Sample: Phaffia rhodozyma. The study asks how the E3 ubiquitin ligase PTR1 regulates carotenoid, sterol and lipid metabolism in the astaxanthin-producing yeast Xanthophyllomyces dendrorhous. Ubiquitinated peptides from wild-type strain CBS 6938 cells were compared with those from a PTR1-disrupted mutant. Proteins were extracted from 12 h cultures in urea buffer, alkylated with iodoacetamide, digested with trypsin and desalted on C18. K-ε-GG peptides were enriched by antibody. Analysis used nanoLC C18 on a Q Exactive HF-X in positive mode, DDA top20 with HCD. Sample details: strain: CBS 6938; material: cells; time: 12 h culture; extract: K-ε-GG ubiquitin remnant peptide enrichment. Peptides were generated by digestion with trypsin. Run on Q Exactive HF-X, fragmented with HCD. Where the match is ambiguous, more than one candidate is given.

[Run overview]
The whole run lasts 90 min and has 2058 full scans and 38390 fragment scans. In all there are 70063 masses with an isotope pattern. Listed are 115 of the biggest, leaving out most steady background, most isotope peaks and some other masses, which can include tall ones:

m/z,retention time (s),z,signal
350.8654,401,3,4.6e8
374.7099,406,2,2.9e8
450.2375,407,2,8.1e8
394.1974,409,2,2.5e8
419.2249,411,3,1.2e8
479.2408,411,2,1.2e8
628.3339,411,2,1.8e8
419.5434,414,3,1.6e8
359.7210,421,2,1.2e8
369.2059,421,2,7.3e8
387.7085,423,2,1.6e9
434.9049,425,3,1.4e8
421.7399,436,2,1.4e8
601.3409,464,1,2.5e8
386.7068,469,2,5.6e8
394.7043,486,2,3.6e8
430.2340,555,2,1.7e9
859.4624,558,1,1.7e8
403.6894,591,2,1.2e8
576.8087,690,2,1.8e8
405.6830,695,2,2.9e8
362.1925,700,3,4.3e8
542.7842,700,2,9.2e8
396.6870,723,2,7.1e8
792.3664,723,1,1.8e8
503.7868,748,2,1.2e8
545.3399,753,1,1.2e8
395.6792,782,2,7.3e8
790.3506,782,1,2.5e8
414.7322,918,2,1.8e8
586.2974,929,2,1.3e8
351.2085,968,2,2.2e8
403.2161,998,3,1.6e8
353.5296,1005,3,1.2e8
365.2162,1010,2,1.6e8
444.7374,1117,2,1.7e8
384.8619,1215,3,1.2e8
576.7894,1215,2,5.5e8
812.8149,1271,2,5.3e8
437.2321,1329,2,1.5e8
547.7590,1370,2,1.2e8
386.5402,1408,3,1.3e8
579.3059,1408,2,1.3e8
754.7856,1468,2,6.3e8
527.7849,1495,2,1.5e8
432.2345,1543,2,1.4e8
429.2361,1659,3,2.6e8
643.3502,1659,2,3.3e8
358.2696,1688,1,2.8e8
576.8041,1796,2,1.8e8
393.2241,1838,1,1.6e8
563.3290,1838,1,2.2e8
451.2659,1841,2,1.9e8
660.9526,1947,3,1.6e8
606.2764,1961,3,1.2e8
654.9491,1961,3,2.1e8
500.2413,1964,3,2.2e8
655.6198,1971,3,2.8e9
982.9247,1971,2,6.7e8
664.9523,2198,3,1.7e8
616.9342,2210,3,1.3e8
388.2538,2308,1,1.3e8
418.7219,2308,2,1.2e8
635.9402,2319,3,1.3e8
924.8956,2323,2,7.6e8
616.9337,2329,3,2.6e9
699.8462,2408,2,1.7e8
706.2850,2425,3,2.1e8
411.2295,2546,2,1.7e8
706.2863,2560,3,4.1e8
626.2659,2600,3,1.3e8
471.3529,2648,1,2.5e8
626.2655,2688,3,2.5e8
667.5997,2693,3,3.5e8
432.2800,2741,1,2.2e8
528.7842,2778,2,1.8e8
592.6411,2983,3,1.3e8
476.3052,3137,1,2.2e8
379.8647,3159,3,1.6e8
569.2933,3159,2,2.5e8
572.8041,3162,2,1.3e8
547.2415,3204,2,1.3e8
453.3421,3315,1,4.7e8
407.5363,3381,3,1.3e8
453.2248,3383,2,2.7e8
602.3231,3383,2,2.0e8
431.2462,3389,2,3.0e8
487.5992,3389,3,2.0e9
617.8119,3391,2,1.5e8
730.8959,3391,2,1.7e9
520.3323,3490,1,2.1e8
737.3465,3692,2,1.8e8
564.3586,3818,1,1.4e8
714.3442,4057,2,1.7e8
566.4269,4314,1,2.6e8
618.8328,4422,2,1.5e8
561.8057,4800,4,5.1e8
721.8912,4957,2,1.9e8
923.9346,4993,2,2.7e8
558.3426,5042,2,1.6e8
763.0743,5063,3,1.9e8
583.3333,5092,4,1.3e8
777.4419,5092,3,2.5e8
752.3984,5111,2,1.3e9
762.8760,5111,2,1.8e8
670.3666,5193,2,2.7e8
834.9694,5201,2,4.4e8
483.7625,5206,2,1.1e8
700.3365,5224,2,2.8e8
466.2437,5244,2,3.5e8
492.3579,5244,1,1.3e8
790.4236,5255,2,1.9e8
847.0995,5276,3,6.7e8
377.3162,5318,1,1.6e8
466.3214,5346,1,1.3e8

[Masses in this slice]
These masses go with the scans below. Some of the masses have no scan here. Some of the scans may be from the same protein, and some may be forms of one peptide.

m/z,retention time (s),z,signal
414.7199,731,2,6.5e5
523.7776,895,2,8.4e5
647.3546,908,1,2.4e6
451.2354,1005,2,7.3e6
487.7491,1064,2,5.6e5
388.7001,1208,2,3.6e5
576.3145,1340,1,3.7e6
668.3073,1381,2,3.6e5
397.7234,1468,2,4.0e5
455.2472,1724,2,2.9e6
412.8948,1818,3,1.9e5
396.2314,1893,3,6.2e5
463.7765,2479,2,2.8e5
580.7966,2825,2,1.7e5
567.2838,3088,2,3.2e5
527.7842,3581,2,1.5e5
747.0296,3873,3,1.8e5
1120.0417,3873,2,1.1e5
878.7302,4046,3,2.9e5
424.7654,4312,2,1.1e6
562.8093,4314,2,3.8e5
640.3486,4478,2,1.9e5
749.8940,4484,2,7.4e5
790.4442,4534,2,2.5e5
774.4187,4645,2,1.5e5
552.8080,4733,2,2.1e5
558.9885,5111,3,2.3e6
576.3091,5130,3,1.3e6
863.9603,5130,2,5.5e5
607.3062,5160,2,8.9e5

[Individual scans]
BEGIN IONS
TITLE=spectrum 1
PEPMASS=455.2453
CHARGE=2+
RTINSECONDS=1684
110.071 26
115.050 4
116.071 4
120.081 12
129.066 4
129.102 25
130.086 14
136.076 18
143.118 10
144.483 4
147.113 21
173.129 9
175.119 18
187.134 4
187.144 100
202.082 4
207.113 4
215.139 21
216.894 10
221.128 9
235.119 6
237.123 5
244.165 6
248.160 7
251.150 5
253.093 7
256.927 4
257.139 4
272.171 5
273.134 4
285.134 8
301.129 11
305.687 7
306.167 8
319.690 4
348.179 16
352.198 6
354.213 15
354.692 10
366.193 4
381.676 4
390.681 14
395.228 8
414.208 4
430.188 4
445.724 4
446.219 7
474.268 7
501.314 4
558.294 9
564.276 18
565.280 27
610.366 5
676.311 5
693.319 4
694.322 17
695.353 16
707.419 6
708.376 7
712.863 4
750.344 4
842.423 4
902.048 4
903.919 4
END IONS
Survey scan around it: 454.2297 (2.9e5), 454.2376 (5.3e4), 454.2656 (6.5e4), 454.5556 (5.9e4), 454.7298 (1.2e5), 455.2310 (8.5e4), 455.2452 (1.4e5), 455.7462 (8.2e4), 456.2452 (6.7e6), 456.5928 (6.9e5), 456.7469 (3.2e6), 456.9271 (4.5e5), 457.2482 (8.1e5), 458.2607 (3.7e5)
Labelled peaks:
m/z 147.11: y1
m/z 248.16: y2
m/z 395.23: y3
m/z 558.29: y4
m/z 695.35: y5
m/z 348.18: y5++
m/z 215.14: b2
m/z 352.20: b3
m/z 129.10: y1-H2O
m/z 130.09: y1-NH3
m/z 187.14: a2
m/z 251.15: internal IH
m/z 273.13: internal HY-CO
m/z 301.13: internal HY
m/z 110.07: immonium H
m/z 120.08: immonium F
m/z 136.08: immonium Y
Ranked matches:
#1 TIHYFTK | 99%

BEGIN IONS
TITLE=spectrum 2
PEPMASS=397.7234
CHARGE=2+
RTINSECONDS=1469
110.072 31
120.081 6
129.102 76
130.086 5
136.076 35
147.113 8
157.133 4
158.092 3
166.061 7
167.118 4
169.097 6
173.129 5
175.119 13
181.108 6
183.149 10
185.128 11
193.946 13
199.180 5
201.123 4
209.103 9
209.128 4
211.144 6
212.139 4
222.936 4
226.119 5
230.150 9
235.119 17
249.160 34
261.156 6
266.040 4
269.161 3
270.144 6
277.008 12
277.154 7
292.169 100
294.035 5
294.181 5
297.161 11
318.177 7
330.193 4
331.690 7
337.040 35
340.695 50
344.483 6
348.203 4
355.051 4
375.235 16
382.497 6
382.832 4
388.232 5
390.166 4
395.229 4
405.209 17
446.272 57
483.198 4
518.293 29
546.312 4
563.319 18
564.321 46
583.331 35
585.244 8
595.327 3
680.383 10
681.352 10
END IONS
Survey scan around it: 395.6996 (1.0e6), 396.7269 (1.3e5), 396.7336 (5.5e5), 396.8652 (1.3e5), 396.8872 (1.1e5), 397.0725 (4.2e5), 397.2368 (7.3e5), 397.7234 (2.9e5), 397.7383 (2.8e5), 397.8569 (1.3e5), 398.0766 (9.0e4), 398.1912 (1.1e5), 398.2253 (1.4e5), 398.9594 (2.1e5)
Labelled peaks:
m/z 147.11: y1
m/z 261.16: y2
m/z 318.18: y3
m/z 405.21: y4
m/z 518.29: y5
m/z 681.35: y6
m/z 277.15: b2
m/z 129.10: y1-H2O
m/z 130.09: y1-NH3
m/z 249.16: a2
m/z 136.08: immonium Y
Ranked matches:
#1 LYLSGNK | 99%

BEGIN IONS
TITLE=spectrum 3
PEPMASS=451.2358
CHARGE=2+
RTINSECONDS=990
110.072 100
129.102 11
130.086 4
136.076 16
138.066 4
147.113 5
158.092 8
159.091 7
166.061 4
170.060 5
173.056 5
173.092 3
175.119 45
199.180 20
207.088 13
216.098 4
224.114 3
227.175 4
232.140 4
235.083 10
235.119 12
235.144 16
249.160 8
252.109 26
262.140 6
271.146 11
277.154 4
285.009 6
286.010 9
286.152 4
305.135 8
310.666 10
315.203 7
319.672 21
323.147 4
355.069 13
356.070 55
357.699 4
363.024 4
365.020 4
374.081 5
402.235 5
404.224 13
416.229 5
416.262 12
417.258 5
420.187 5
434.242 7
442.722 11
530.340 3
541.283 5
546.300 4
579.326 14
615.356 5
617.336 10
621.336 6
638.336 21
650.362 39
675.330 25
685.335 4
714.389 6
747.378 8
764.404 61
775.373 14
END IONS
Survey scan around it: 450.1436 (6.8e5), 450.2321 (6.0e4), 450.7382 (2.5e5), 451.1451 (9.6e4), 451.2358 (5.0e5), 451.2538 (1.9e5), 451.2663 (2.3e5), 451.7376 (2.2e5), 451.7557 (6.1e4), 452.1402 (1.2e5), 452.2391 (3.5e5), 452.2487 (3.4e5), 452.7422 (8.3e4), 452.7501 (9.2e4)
Labelled peaks:
m/z 175.12: y1
m/z 232.14: y2
m/z 416.26: y4
m/z 579.33: y5
m/z 650.36: y6
m/z 764.40: y7
m/z 252.11: b2
m/z 323.15: b3
m/z 158.09: y1-NH3
m/z 747.38: y7-NH3
m/z 235.08: b2-NH3
m/z 305.14: b3-H2O
m/z 224.11: a2
m/z 442.72: p-NH3++
m/z 420.19: internal NAYA
m/z 110.07: immonium H
m/z 136.08: immonium Y
Ranked matches:
#1 HNAYAIGR | 99%

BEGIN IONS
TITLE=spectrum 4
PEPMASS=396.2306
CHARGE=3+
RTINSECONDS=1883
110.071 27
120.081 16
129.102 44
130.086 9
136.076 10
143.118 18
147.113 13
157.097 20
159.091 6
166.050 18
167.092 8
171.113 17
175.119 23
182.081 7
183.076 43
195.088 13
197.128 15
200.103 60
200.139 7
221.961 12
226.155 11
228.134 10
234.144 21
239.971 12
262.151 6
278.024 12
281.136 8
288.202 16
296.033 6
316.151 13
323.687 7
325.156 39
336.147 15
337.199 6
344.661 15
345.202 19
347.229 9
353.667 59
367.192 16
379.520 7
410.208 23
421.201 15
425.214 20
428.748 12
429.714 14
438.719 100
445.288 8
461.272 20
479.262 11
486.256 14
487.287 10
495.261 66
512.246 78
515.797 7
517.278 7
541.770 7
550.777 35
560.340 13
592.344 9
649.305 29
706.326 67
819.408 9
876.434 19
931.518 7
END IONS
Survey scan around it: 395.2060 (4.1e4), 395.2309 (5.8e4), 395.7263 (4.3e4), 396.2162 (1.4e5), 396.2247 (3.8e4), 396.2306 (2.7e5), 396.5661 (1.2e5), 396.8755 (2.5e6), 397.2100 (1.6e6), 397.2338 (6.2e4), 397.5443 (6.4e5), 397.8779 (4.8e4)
Labelled peaks:
m/z 147.11: y1
m/z 234.14: y2
m/z 347.23: y3
m/z 461.27: y4
m/z 560.34: y5
m/z 931.52: y7
m/z 515.80: y8++
m/z 157.10: b2
m/z 130.09: y1-NH3
m/z 129.10: a2
Ranked matches:
#1 VGVEK[GG]VNLSK | 90%

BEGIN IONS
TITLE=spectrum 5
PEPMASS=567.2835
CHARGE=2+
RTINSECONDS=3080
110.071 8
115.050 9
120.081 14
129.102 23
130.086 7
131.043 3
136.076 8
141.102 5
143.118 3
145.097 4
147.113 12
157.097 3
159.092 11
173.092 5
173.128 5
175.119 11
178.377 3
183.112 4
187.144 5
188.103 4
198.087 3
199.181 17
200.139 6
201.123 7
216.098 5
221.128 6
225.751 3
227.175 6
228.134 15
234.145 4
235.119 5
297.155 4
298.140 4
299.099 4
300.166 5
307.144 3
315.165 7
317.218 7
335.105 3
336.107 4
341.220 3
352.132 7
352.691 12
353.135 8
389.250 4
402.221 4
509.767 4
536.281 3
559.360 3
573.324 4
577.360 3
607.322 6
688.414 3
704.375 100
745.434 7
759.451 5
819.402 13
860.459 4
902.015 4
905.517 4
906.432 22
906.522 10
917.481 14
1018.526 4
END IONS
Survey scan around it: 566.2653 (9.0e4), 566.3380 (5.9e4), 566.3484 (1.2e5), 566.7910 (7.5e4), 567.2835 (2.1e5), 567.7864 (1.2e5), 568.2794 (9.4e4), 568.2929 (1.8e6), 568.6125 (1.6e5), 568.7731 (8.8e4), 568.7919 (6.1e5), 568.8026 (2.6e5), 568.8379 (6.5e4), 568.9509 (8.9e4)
Labelled peaks:
m/z 175.12: y1
m/z 389.25: y3
m/z 607.32: y5
m/z 704.38: y6
m/z 352.69: y6++
m/z 819.40: y7
m/z 906.43: y8
m/z 115.05: b2
m/z 228.13: b3
m/z 315.17: b4
m/z 297.16: b4-H2O
m/z 200.14: a3
m/z 173.13: internal LS-CO
m/z 183.11: internal LS-H2O
m/z 201.12: internal LS
Ranked matches:
#1 GGLSDPSMTIR | 95%

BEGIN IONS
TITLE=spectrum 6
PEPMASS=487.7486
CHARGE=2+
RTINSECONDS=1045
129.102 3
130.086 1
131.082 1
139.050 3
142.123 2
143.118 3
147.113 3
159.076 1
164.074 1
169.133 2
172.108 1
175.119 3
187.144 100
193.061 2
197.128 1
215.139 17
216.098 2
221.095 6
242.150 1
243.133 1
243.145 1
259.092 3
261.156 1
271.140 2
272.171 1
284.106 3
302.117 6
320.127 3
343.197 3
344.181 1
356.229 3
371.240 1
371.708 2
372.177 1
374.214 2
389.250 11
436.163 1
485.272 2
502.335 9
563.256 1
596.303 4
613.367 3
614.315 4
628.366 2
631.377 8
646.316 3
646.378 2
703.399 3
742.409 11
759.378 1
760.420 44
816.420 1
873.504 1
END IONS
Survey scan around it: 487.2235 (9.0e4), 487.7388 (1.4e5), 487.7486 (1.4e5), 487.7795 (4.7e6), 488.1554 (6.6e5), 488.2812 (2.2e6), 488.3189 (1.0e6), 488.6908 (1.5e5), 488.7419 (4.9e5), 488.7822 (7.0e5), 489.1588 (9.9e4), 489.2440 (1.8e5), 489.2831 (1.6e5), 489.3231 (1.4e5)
Labelled peaks:
m/z 175.12: y1
m/z 272.17: y2
m/z 646.32: y6
m/z 816.42: y8
m/z 159.08: b2
m/z 216.10: b3
m/z 271.14: y5-H2O++
m/z 131.08: a2
Ranked matches:
#1 SAGLSTGEPR | 90%

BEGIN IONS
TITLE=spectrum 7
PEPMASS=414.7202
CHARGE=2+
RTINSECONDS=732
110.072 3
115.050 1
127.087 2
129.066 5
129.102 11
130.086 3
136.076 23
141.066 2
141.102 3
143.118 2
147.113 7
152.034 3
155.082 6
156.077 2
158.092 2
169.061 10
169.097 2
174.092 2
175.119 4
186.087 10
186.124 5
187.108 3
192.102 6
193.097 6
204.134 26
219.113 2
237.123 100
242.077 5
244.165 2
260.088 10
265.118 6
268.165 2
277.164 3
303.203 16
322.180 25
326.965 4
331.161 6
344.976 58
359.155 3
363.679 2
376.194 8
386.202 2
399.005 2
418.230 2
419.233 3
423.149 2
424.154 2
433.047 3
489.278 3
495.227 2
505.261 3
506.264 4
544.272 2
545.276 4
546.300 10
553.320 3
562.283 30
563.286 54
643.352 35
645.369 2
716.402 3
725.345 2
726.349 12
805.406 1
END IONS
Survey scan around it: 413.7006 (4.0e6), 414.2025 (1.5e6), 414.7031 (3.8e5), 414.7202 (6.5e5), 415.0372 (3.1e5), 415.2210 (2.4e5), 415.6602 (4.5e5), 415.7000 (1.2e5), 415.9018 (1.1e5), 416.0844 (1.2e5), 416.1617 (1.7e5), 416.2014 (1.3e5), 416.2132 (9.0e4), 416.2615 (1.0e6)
Labelled peaks:
m/z 175.12: y1
m/z 376.19: y4
m/z 489.28: y5
m/z 546.30: y6
m/z 643.35: y7
m/z 322.18: y7++
m/z 186.09: b2
m/z 169.06: b2-NH3
m/z 158.09: a2
Ranked matches:
#1 GQPGLGGSR | 99%
Likely co-fragmented peptide: TYGSDVGK [z=2] - y1 147.11, y2 204.13, b2 265.12, y3 303.20, y4 418.23, y5 505.26, y6 562.28, y7 725.35

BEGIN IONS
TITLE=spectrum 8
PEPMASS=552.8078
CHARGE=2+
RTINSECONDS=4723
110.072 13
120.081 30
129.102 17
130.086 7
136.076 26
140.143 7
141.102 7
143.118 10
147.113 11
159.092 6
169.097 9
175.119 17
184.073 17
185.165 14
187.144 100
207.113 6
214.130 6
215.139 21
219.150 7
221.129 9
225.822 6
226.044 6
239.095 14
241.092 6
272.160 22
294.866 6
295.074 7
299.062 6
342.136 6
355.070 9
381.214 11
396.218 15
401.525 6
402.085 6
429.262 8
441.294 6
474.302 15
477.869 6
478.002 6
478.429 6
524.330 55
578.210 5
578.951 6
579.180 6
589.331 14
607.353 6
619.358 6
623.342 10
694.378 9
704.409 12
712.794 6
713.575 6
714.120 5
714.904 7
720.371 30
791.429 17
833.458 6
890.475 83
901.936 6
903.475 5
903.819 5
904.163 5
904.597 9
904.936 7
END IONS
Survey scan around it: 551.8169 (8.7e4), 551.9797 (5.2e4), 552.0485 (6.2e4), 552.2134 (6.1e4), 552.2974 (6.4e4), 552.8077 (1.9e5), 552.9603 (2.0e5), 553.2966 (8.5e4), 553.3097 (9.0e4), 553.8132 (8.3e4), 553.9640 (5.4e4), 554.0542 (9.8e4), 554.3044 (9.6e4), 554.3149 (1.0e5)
Labelled peaks:
m/z 175.12: y1
m/z 474.30: y4
m/z 589.33: y5
m/z 720.37: y6
m/z 833.46: y7
m/z 890.48: y8
m/z 215.14: b2
m/z 272.16: b3
m/z 187.14: a2
Ranked matches:
#1 TLGLMDVTVR | 99%

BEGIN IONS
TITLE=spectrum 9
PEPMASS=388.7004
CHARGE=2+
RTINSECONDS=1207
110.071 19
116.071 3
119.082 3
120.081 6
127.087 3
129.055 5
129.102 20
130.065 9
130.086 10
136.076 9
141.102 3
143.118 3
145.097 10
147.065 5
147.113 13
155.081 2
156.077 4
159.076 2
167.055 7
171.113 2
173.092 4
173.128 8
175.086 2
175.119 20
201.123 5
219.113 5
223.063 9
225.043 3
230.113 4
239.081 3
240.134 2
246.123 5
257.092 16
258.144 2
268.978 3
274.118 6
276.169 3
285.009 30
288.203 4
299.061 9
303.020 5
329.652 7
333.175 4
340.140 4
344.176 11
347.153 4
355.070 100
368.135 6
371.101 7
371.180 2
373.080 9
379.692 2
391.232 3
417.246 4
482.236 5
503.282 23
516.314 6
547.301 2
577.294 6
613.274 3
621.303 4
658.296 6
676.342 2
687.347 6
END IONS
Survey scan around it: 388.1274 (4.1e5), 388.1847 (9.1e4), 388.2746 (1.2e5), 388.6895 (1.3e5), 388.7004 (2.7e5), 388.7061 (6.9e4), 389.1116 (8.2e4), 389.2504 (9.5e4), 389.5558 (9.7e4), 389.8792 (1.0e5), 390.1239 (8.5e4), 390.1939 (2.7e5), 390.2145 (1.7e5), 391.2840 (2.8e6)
Labelled peaks: none made
Ranked matches: no peptide assigned

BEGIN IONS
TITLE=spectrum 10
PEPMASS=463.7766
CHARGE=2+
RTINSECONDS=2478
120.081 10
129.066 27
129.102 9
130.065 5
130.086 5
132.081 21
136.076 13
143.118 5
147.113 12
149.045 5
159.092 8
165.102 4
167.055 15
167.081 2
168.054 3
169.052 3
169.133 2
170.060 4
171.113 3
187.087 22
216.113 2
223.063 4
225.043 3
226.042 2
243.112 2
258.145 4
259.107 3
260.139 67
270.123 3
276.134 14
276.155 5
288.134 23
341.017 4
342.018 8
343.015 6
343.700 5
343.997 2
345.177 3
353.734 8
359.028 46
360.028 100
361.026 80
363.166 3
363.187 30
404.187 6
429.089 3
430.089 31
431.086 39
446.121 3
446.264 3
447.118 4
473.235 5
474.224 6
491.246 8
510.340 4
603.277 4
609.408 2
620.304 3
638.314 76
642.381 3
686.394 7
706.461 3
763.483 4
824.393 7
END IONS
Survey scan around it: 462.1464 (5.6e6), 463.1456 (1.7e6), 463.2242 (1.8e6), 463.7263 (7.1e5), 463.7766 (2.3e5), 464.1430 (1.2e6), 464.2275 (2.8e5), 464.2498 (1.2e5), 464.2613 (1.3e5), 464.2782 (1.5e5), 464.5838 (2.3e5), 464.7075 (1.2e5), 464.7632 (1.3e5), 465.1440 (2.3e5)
Labelled peaks:
m/z 147.11: y1
m/z 510.34: y4
m/z 609.41: y5
m/z 706.46: y6
m/z 353.73: y6++
m/z 763.48: y7
m/z 129.10: y1-H2O
m/z 130.09: y1-NH3
m/z 136.08: immonium Y
Ranked matches:
#1 YGPVLHIK | 90%
Likely co-fragmented peptide: TWFQSEK [z=2] - y2 276.16, b2 288.13, y3 363.19, y4 491.25, y5 638.31, y6 824.39

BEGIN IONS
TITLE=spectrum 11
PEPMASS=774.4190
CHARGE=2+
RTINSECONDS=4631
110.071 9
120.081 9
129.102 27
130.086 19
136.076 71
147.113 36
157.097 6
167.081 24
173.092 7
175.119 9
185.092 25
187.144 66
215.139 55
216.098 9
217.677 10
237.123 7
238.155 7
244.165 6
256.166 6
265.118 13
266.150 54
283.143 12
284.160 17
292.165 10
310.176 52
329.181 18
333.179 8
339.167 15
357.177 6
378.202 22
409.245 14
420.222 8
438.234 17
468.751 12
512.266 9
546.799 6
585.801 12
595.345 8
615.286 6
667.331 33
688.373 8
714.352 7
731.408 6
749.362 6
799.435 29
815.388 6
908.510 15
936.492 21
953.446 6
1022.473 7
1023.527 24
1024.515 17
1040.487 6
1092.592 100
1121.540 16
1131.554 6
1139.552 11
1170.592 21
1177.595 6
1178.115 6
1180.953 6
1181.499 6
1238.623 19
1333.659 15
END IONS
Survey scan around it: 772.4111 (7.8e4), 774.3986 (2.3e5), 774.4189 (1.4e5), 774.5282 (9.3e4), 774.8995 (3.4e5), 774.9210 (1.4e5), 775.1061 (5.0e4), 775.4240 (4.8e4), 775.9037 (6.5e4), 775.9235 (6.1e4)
Labelled peaks:
m/z 147.11: y1
m/z 908.51: y8
m/z 1092.59: y10
m/z 546.80: y10++
m/z 688.37: y13++
m/z 173.09: b2
m/z 357.18: b4
m/z 129.10: y1-H2O
m/z 130.09: y1-NH3
m/z 339.17: b4-H2O
m/z 438.23: b5-H2O
m/z 329.18: a4
m/z 266.15: internal PSV-H2O
m/z 284.16: internal PSV
m/z 136.08: immonium Y
Ranked matches:
#1 ATPSVPSPSYTSILK | 85%

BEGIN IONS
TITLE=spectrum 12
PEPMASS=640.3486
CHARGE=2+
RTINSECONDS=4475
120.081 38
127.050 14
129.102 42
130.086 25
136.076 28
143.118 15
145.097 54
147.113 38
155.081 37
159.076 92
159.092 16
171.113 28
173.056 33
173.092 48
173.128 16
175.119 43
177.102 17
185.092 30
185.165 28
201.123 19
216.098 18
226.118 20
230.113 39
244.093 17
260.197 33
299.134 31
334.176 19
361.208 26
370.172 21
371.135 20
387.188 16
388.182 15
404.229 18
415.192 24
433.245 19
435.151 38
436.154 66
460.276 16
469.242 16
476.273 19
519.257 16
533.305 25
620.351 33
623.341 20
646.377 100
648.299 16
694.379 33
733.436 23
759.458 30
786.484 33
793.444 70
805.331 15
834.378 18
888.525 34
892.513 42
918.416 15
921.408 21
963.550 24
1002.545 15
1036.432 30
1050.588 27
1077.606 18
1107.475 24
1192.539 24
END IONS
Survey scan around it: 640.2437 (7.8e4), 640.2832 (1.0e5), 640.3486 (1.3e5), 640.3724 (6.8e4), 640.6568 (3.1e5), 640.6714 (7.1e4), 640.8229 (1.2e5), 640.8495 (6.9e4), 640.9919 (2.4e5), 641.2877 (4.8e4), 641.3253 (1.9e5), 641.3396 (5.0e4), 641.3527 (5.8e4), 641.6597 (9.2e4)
Labelled peaks:
m/z 147.11: y1
m/z 361.21: y3
m/z 460.28: y4
m/z 623.34: y5
m/z 694.38: y6
m/z 793.44: y7
m/z 892.51: y8
m/z 963.55: y9
m/z 1050.59: y10
m/z 159.08: b2
m/z 230.11: b3
m/z 388.18: b5
m/z 129.10: y1-H2O
m/z 130.09: y1-NH3
m/z 299.13: b4-H2O
m/z 370.17: b5-H2O
m/z 469.24: b6-H2O
m/z 216.10: internal GAS
m/z 334.18: internal VAY
m/z 433.25: internal VVAY
m/z 136.08: immonium Y
Ranked matches:
#1 TGASAVVAYVVDK | 99%

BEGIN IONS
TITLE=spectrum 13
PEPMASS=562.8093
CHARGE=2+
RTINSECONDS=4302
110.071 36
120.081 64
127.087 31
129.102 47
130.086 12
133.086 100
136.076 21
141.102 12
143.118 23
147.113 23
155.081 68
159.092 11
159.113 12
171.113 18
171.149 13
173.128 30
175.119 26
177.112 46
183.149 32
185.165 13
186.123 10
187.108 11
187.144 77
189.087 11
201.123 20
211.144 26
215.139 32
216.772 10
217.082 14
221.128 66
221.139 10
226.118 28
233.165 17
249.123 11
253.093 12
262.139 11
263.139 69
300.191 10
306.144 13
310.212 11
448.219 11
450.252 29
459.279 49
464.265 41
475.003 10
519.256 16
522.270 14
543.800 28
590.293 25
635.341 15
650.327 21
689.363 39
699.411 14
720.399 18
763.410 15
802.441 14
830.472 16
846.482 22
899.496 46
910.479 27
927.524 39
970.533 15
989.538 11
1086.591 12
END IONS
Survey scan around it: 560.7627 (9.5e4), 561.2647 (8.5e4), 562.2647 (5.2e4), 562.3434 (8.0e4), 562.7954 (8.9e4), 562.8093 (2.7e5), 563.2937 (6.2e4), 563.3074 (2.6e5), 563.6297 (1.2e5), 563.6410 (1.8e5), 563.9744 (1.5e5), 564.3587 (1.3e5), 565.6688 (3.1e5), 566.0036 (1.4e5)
Labelled peaks:
m/z 147.11: y1
m/z 262.14: y2
m/z 448.22: y3
m/z 519.26: y4
m/z 590.29: y5
m/z 689.36: y6
m/z 802.44: y7
m/z 899.50: y8
m/z 450.25: y8++
m/z 970.53: y9
m/z 155.08: b2
m/z 226.12: b3
m/z 129.10: y1-H2O
m/z 130.09: y1-NH3
m/z 127.09: a2
m/z 310.21: internal PLV
m/z 159.09: immonium W
Ranked matches:
#1 GPAPLVAAWDK | 99%

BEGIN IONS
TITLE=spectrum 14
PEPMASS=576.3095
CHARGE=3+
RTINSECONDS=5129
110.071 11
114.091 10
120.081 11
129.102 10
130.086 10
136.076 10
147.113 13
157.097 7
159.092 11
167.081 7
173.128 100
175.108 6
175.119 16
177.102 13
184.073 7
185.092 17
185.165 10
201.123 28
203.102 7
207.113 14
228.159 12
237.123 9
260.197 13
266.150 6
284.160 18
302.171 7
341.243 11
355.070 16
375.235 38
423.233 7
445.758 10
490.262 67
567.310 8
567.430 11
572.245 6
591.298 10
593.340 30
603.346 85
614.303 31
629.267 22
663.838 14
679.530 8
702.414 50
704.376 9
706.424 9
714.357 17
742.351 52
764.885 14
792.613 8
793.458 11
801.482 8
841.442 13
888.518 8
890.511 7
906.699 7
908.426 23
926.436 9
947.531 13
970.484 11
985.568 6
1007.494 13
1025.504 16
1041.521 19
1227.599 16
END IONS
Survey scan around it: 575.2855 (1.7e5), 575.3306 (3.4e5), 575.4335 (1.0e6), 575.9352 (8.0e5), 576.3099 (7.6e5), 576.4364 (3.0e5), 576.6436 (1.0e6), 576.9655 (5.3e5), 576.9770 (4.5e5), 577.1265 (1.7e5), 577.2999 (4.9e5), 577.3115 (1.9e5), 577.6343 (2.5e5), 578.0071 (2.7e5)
Labelled peaks:
m/z 175.12: y1
m/z 375.24: y3
m/z 490.26: y4
m/z 603.35: y5
m/z 702.41: y6
m/z 801.48: y7
m/z 888.52: y8
m/z 985.57: y9
m/z 572.25: b5
m/z 629.27: b6
m/z 742.35: b7
m/z 926.44: b9
m/z 1025.50: b10
m/z 237.12: y4-NH3++
m/z 908.43: b9-H2O
m/z 1007.49: b10-H2O
m/z 207.11: a2
m/z 714.36: a7
m/z 157.10: internal PS-CO
m/z 167.08: internal PS-H2O
m/z 185.09: internal PS
m/z 266.15: internal PSV-H2O
m/z 284.16: internal PSV
m/z 110.07: immonium H
m/z 120.08: immonium F
Ranked matches:
#1 SFEAHGIPSVVLDSLR | 99%
Likely co-fragmented peptide: SLTTVWAEHLSDELK [z=3] - y1 147.11, b2 201.12, y2 260.20, b3 302.17, y5 591.30, y7 841.44, y8 970.48, y9 1041.52, y10 1227.60

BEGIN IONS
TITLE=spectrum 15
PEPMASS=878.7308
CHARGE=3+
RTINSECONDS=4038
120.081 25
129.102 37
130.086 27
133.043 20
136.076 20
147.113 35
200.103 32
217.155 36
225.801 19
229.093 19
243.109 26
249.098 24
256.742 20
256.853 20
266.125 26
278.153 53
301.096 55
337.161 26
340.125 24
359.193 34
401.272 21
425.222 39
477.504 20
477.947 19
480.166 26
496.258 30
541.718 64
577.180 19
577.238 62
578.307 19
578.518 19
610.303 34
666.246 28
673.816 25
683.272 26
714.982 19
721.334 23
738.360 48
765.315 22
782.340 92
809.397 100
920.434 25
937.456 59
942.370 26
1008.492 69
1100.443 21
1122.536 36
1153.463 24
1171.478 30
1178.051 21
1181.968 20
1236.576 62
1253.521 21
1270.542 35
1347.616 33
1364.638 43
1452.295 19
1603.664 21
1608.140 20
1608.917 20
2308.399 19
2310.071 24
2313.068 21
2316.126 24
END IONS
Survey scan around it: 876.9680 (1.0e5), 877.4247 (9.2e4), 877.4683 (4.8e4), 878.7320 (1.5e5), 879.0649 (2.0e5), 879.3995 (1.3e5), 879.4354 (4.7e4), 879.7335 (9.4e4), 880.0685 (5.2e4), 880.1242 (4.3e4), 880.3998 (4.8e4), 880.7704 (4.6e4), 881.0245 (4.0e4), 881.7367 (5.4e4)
Labelled peaks:
m/z 147.11: y1
m/z 278.15: y2
m/z 425.22: y3
m/z 496.26: y4
m/z 610.30: y5
m/z 738.36: y6
m/z 809.40: y7
m/z 937.46: y8
m/z 1008.49: y9
m/z 1122.54: y10
m/z 1236.58: y11
m/z 1364.64: y12
m/z 266.13: b2
m/z 337.16: b3
m/z 249.10: b4++
m/z 683.27: b5
m/z 782.34: b6
m/z 942.37: b7
m/z 1100.44: b9
m/z 1171.48: b10
m/z 1270.54: b11
m/z 129.10: y1-H2O
m/z 130.09: y1-NH3
m/z 721.33: y6-NH3
m/z 920.43: y8-NH3
m/z 1347.62: y12-NH3
m/z 480.17: b4-NH3
m/z 666.25: b5-NH3
m/z 765.32: b6-NH3
m/z 541.72: b9-H2O++
m/z 1153.46: b10-H2O
m/z 577.24: b10-H2O++
m/z 1253.52: b11-NH3
m/z 200.10: internal AQ
m/z 229.09: internal NN
m/z 243.11: internal QN
m/z 120.08: immonium F
m/z 133.04: immonium C(cam)
Ranked matches:
#1 QHAC[Carbamidomethyl]WVC[Carbamidomethyl]GTAVQNNAQAQNAFMK | 99%

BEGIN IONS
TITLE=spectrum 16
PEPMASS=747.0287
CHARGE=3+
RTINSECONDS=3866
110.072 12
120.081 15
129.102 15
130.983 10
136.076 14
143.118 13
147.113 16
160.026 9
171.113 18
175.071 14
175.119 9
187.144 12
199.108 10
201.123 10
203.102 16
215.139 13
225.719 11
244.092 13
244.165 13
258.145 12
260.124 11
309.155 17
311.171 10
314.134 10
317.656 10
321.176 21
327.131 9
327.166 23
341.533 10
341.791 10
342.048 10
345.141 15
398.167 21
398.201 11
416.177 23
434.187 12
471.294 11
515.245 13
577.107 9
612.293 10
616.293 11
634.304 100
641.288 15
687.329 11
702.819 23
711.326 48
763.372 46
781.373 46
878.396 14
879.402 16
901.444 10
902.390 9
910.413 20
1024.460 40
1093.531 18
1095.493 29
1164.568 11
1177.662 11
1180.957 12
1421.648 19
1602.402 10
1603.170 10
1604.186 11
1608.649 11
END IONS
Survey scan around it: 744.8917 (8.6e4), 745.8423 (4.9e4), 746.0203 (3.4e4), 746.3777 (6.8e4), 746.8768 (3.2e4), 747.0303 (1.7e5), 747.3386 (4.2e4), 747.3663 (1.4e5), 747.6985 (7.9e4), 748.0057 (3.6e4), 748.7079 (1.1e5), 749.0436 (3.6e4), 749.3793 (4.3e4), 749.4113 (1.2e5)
Labelled peaks:
m/z 147.11: y1
m/z 321.18: y3
m/z 317.66: y6++
m/z 781.37: y7
m/z 910.41: y8
m/z 1024.46: y9
m/z 1095.49: y10
m/z 1421.65: y13
m/z 711.33: y13++
m/z 175.07: b2
m/z 434.19: b5
m/z 634.30: b7
m/z 129.10: y1-H2O
m/z 260.12: y5-H2O++
m/z 702.82: y13-NH3++
m/z 244.09: b3-H2O
m/z 345.14: b4-H2O
m/z 416.18: b5-H2O
m/z 515.25: b6-H2O
m/z 616.29: b7-H2O
m/z 143.12: internal AV-CO
m/z 171.11: internal AV
m/z 187.14: internal TL-CO
m/z 199.11: internal PT
m/z 201.12: internal VT
m/z 215.14: internal TL
m/z 309.16: internal PTQ-H2O
m/z 314.13: internal PTD
m/z 327.17: internal PTQ
m/z 398.20: internal APTQ
m/z 641.29: internal PTQANE
m/z 120.08: immonium F
Ranked matches:
#1 SSSTAVTLAPTQANEFPTDSSK | 99%

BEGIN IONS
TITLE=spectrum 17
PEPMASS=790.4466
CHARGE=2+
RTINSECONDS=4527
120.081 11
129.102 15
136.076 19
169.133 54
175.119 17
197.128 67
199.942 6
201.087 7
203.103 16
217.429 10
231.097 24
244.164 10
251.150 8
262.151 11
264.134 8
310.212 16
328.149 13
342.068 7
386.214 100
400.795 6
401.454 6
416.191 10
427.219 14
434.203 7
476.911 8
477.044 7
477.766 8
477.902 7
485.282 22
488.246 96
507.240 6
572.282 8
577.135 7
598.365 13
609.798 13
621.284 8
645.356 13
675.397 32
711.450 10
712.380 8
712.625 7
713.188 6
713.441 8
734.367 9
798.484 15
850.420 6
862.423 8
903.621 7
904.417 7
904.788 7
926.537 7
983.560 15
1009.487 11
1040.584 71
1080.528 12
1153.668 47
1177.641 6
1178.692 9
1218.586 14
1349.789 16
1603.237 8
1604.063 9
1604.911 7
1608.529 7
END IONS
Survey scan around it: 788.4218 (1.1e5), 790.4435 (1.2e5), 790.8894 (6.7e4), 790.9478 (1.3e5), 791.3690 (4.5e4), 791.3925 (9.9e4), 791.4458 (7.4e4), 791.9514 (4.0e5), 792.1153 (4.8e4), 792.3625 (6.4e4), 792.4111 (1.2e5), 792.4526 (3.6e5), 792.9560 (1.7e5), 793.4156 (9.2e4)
Labelled peaks:
m/z 175.12: y1
m/z 386.21: y3
m/z 485.28: y4
m/z 598.37: y5
m/z 711.45: y6
m/z 798.48: y7
m/z 926.54: y8
m/z 983.56: y9
m/z 1040.58: y10
m/z 1153.67: y11
m/z 1349.79: y13
m/z 675.40: y13++
m/z 231.10: b2
m/z 328.15: b3
m/z 427.22: b4
m/z 1177.64: b12-NH3
m/z 203.10: a2
m/z 169.13: internal PV-CO
m/z 197.13: internal PV
m/z 310.21: internal PVI
Ranked matches:
#1 TEPVIGGQSLLVPNR | 99%

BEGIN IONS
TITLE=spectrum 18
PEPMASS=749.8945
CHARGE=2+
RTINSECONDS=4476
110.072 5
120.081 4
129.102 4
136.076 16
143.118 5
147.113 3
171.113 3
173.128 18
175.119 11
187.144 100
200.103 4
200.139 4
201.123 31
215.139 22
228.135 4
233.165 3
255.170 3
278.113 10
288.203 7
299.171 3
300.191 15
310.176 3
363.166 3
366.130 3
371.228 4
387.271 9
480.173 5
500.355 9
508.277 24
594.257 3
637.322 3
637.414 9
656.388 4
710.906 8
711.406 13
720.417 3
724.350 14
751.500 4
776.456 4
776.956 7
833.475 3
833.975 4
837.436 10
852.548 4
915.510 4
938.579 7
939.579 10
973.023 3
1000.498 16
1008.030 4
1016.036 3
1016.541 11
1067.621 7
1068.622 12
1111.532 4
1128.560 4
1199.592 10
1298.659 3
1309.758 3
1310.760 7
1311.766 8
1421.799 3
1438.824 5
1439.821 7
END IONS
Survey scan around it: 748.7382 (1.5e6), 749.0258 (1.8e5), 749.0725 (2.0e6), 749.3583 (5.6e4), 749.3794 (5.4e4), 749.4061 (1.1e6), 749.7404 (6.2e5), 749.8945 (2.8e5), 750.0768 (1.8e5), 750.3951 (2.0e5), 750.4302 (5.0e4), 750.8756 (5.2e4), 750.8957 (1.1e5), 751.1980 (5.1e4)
Labelled peaks:
m/z 147.11: y1
m/z 310.18: y2
m/z 508.28: y4
m/z 637.32: y5
m/z 724.35: y6
m/z 837.44: y7
m/z 1000.50: y8
m/z 1128.56: y9
m/z 1199.59: y10
m/z 1298.66: y11
m/z 201.12: b2
m/z 300.19: b3
m/z 371.23: b4
m/z 129.10: y1-H2O
m/z 1111.53: y9-NH3
m/z 173.13: a2
m/z 299.17: internal VAQ
m/z 363.17: internal AQY
m/z 136.08: immonium Y
Ranked matches:
#1 SLVAQYISEPTYK | 99%

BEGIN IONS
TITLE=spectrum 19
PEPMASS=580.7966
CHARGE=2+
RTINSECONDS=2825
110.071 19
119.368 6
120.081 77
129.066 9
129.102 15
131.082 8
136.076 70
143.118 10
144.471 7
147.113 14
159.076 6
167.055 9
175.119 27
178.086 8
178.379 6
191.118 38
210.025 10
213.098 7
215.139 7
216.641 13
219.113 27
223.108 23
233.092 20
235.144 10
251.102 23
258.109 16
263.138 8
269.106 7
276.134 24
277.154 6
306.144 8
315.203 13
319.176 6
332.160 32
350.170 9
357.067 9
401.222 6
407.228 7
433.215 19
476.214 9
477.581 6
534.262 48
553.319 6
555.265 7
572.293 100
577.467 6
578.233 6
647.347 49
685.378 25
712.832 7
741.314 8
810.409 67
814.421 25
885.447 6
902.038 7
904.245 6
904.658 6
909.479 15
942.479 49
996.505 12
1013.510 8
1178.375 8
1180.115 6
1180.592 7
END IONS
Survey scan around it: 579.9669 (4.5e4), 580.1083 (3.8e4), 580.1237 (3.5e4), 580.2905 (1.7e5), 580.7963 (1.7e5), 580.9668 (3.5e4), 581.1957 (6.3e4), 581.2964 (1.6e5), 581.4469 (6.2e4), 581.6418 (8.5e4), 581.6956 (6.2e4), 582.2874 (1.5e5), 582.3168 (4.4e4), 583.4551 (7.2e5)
Labelled peaks:
m/z 175.12: y1
m/z 572.29: y4
m/z 685.38: y5
m/z 814.42: y6
m/z 942.48: y8
m/z 1013.51: y9
m/z 219.11: b2
m/z 276.13: b3
m/z 476.21: b5
m/z 555.27: y4-NH3
m/z 191.12: a2
m/z 129.07: internal AG
m/z 258.11: internal GAE
m/z 110.07: immonium H
m/z 120.08: immonium F
m/z 136.08: immonium Y
Ranked matches:
#1 FAGAEIPYHR | 99%

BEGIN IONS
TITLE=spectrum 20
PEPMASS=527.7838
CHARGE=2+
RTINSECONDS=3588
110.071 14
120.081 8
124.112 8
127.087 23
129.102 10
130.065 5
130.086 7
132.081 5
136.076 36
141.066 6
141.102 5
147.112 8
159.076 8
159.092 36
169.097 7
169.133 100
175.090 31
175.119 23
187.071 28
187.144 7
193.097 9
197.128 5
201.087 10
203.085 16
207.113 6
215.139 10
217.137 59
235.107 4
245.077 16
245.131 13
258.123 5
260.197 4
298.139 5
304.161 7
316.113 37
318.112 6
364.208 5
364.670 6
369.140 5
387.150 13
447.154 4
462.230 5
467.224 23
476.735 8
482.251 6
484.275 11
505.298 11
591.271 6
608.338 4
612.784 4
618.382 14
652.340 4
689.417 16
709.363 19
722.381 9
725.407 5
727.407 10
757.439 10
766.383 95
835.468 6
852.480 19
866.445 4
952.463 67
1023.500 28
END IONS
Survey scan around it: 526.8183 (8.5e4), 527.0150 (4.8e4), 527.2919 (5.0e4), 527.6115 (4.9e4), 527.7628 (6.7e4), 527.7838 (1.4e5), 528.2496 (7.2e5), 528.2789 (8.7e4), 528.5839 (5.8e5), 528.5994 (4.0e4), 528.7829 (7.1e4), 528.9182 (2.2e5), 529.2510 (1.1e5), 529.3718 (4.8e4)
Labelled peaks:
m/z 147.11: y1
m/z 260.20: y2
m/z 505.30: y5
m/z 618.38: y6
m/z 689.42: y7
m/z 852.48: y8
m/z 203.09: b2
m/z 129.10: y1-H2O
m/z 130.09: y1-NH3
m/z 175.09: a2
m/z 136.08: immonium Y
Ranked matches:
#1 AMYALSGTLK | 99%

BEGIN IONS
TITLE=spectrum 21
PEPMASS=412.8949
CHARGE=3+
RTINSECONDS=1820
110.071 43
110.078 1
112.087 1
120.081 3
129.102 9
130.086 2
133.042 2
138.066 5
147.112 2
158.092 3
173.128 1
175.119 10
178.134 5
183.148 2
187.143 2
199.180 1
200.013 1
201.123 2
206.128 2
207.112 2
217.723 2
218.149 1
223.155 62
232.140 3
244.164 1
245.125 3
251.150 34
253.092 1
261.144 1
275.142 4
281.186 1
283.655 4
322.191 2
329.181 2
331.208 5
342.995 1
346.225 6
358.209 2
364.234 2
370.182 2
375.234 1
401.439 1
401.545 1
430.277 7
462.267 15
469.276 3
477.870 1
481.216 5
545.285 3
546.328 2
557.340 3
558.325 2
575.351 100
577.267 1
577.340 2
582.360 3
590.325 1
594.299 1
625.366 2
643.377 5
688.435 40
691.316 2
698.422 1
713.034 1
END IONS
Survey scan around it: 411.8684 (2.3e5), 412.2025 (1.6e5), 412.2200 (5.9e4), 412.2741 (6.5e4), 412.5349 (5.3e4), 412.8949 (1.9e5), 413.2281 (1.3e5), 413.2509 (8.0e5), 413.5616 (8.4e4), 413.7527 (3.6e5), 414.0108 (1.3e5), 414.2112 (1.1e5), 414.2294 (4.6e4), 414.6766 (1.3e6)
Labelled peaks:
m/z 147.11: y1
m/z 218.15: y2
m/z 546.33: y5
m/z 643.38: y6
m/z 322.19: y6++
m/z 481.22: b5
m/z 594.30: b6
m/z 129.10: y1-H2O
m/z 130.09: y1-NH3
m/z 201.12: y2-NH3
m/z 329.18: y3-NH3
m/z 625.37: y6-H2O
m/z 462.27: y9-H2O++
m/z 577.27: b6-NH3
m/z 110.07: immonium H
Ranked matches:
#1 SAHGQLPSIQAK | 90%
Likely co-fragmented peptide: HILSLSR [z=2] - y1 175.12, b2 251.15, b3 364.23, y3 375.23, y5 575.35, y6 688.44

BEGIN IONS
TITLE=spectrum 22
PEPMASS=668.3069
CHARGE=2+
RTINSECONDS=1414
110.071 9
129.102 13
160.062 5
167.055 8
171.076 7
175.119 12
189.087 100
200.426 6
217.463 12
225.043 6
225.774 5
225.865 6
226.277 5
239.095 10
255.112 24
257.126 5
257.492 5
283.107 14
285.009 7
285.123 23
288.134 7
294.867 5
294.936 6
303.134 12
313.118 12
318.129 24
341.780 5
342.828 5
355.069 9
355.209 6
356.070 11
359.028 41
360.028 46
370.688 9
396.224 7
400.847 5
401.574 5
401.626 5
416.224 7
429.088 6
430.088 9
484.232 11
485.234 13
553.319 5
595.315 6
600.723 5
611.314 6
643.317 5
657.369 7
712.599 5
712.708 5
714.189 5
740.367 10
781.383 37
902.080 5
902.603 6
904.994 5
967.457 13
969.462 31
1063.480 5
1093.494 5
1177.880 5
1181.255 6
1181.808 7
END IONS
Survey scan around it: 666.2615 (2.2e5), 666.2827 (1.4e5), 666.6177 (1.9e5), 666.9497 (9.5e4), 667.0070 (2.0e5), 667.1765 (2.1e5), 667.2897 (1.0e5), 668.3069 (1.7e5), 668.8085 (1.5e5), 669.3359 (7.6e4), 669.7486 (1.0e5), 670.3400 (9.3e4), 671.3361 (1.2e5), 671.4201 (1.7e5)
Labelled peaks: none made
Ranked matches: no confident match

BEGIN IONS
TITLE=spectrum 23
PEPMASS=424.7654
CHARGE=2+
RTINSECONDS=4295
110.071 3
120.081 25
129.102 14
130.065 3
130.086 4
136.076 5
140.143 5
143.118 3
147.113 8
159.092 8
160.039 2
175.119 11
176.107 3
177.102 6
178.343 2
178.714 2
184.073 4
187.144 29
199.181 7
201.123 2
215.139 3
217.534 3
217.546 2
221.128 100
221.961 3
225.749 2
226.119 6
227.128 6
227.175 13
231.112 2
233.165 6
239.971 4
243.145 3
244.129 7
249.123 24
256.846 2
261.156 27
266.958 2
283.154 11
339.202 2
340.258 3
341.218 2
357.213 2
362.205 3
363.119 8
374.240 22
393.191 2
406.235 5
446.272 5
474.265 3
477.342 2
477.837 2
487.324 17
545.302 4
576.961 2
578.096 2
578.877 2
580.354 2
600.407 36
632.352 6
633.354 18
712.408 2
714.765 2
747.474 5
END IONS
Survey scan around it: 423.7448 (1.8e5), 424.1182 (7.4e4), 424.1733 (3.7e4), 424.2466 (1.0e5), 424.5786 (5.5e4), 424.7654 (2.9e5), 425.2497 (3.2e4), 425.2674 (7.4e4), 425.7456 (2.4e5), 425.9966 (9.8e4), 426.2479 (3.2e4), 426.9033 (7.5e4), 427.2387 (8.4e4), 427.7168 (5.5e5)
Labelled peaks:
m/z 147.11: y1
m/z 261.16: y2
m/z 374.24: y3
m/z 487.32: y4
m/z 600.41: y5
m/z 747.47: y6
m/z 249.12: b2
m/z 362.21: b3
m/z 129.10: y1-H2O
m/z 130.09: y1-NH3
m/z 243.15: y2-H2O
m/z 244.13: y2-NH3
m/z 357.21: y3-NH3
m/z 231.11: b2-H2O
m/z 221.13: a2
m/z 199.18: internal LL-CO
m/z 227.18: internal LL
m/z 340.26: internal LLL
m/z 341.22: internal LLN
m/z 120.08: immonium F
Ranked matches:
#1 TFLLLNK | 99%

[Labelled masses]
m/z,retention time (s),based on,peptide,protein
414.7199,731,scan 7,GQPGLGGSR,Uncharacterized protein (A0A0F7SE86)
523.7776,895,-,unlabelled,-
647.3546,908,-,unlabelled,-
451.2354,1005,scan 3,HNAYAIGR,Armadillo/beta-catenin-like repeat-containing protein (A0A0F7SRM0)
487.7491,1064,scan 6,SAGLSTGEPR,Uncharacterized protein (A0A0F7SE86)
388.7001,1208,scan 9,unlabelled,-
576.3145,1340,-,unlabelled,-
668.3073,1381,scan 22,unlabelled,-
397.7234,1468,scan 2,LYLSGNK,Adenylate cyclase (A0A0F7SR48)
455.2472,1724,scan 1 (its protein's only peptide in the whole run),TIHYFTK,B-block binding subunit of TFIIIC (A0A0F7SQ97) (rests on one peptide)
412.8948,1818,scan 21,SAHGQLPSIQAK,Uncharacterized protein (A0A0F7SVI1)
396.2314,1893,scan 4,VGVEK[GG]VNLSK,Uncharacterized protein (A0A0F7SE86)
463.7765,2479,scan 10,YGPVLHIK,Transcriptional coactivator CAPER (RRM superfamily) (A0A0F7SRX8)
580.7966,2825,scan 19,FAGAEIPYHR,Transcriptional coactivator CAPER (RRM superfamily) (A0A0F7SRX8)
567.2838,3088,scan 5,GGLSDPSMTIR,Armadillo/beta-catenin-like repeat-containing protein (A0A0F7SRM0)
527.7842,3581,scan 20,AMYALSGTLK,Armadillo/beta-catenin-like repeat-containing protein (A0A0F7SRM0)
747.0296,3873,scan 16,SSSTAVTLAPTQANEFPTDSSK,Armadillo/beta-catenin-like repeat-containing protein (A0A0F7SRM0)
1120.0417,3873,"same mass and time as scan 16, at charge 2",SSSTAVTLAPTQANEFPTDSSK,Armadillo/beta-catenin-like repeat-containing protein (A0A0F7SRM0)
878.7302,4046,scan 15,QHAC[Carbamidomethyl]WVC[Carbamidomethyl]GTAVQNNAQAQNAFMK,Armadillo/beta-catenin-like repeat-containing protein (A0A0F7SRM0)
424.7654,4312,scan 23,TFLLLNK,Adenylate cyclase (A0A0F7SR48)
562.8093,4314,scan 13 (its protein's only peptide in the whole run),GPAPLVAAWDK,Nucleolar protein 16 (A0A0F7SMG0) (rests on one peptide)
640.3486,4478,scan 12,TGASAVVAYVVDK,Adenylate cyclase (A0A0F7SR48)
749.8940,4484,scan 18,SLVAQYISEPTYK,Transcriptional coactivator CAPER (RRM superfamily) (A0A0F7SRX8)
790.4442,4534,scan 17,TEPVIGGQSLLVPNR,Uncharacterized protein (A0A0F7SVI1)
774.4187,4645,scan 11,ATPSVPSPSYTSILK,Armadillo/beta-catenin-like repeat-containing protein (A0A0F7SRM0)
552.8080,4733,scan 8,TLGLMDVTVR,Adenylate cyclase (A0A0F7SR48)
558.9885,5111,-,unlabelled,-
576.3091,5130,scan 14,SFEAHGIPSVVLDSLR,Armadillo/beta-catenin-like repeat-containing protein (A0A0F7SRM0)
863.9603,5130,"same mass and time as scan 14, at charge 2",SFEAHGIPSVVLDSLR,Armadillo/beta-catenin-like repeat-containing protein (A0A0F7SRM0)
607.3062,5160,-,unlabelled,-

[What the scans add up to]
- Scans 2, 8, 12 and 23: 4 peptides of Adenylate cyclase (A0A0F7SR48, Phaffia rhodozyma). These scans cover residues 1220-1226, 1340-1349, 1453-1459 and 1502-1514 of its 2080 residues.
- Scans 3, 5, 11, 14, 15, 16 and 20: 7 peptides of Armadillo/beta-catenin-like repeat-containing protein (A0A0F7SRM0, Phaffia rhodozyma). These scans cover residues 114-136, 173-190, 204-214 and 252-304 of its 388 residues.
- Scans 4, 6 and 7: 3 peptides of Uncharacterized protein (A0A0F7SE86, Phaffia rhodozyma). These scans cover residues 94-102, 178-187 and 228-237 of its 248 residues.
- Scans 10, 18 and 19: 3 peptides of Transcriptional coactivator CAPER (RRM superfamily) (A0A0F7SRX8, Phaffia rhodozyma). These scans cover residues 391-400, 627-634 and 669-681 of its 684 residues.
- Scans 17 and 21: 2 peptides of Uncharacterized protein (A0A0F7SVI1, Phaffia rhodozyma). These scans cover residues 499-510 and 681-695 of its 875 residues.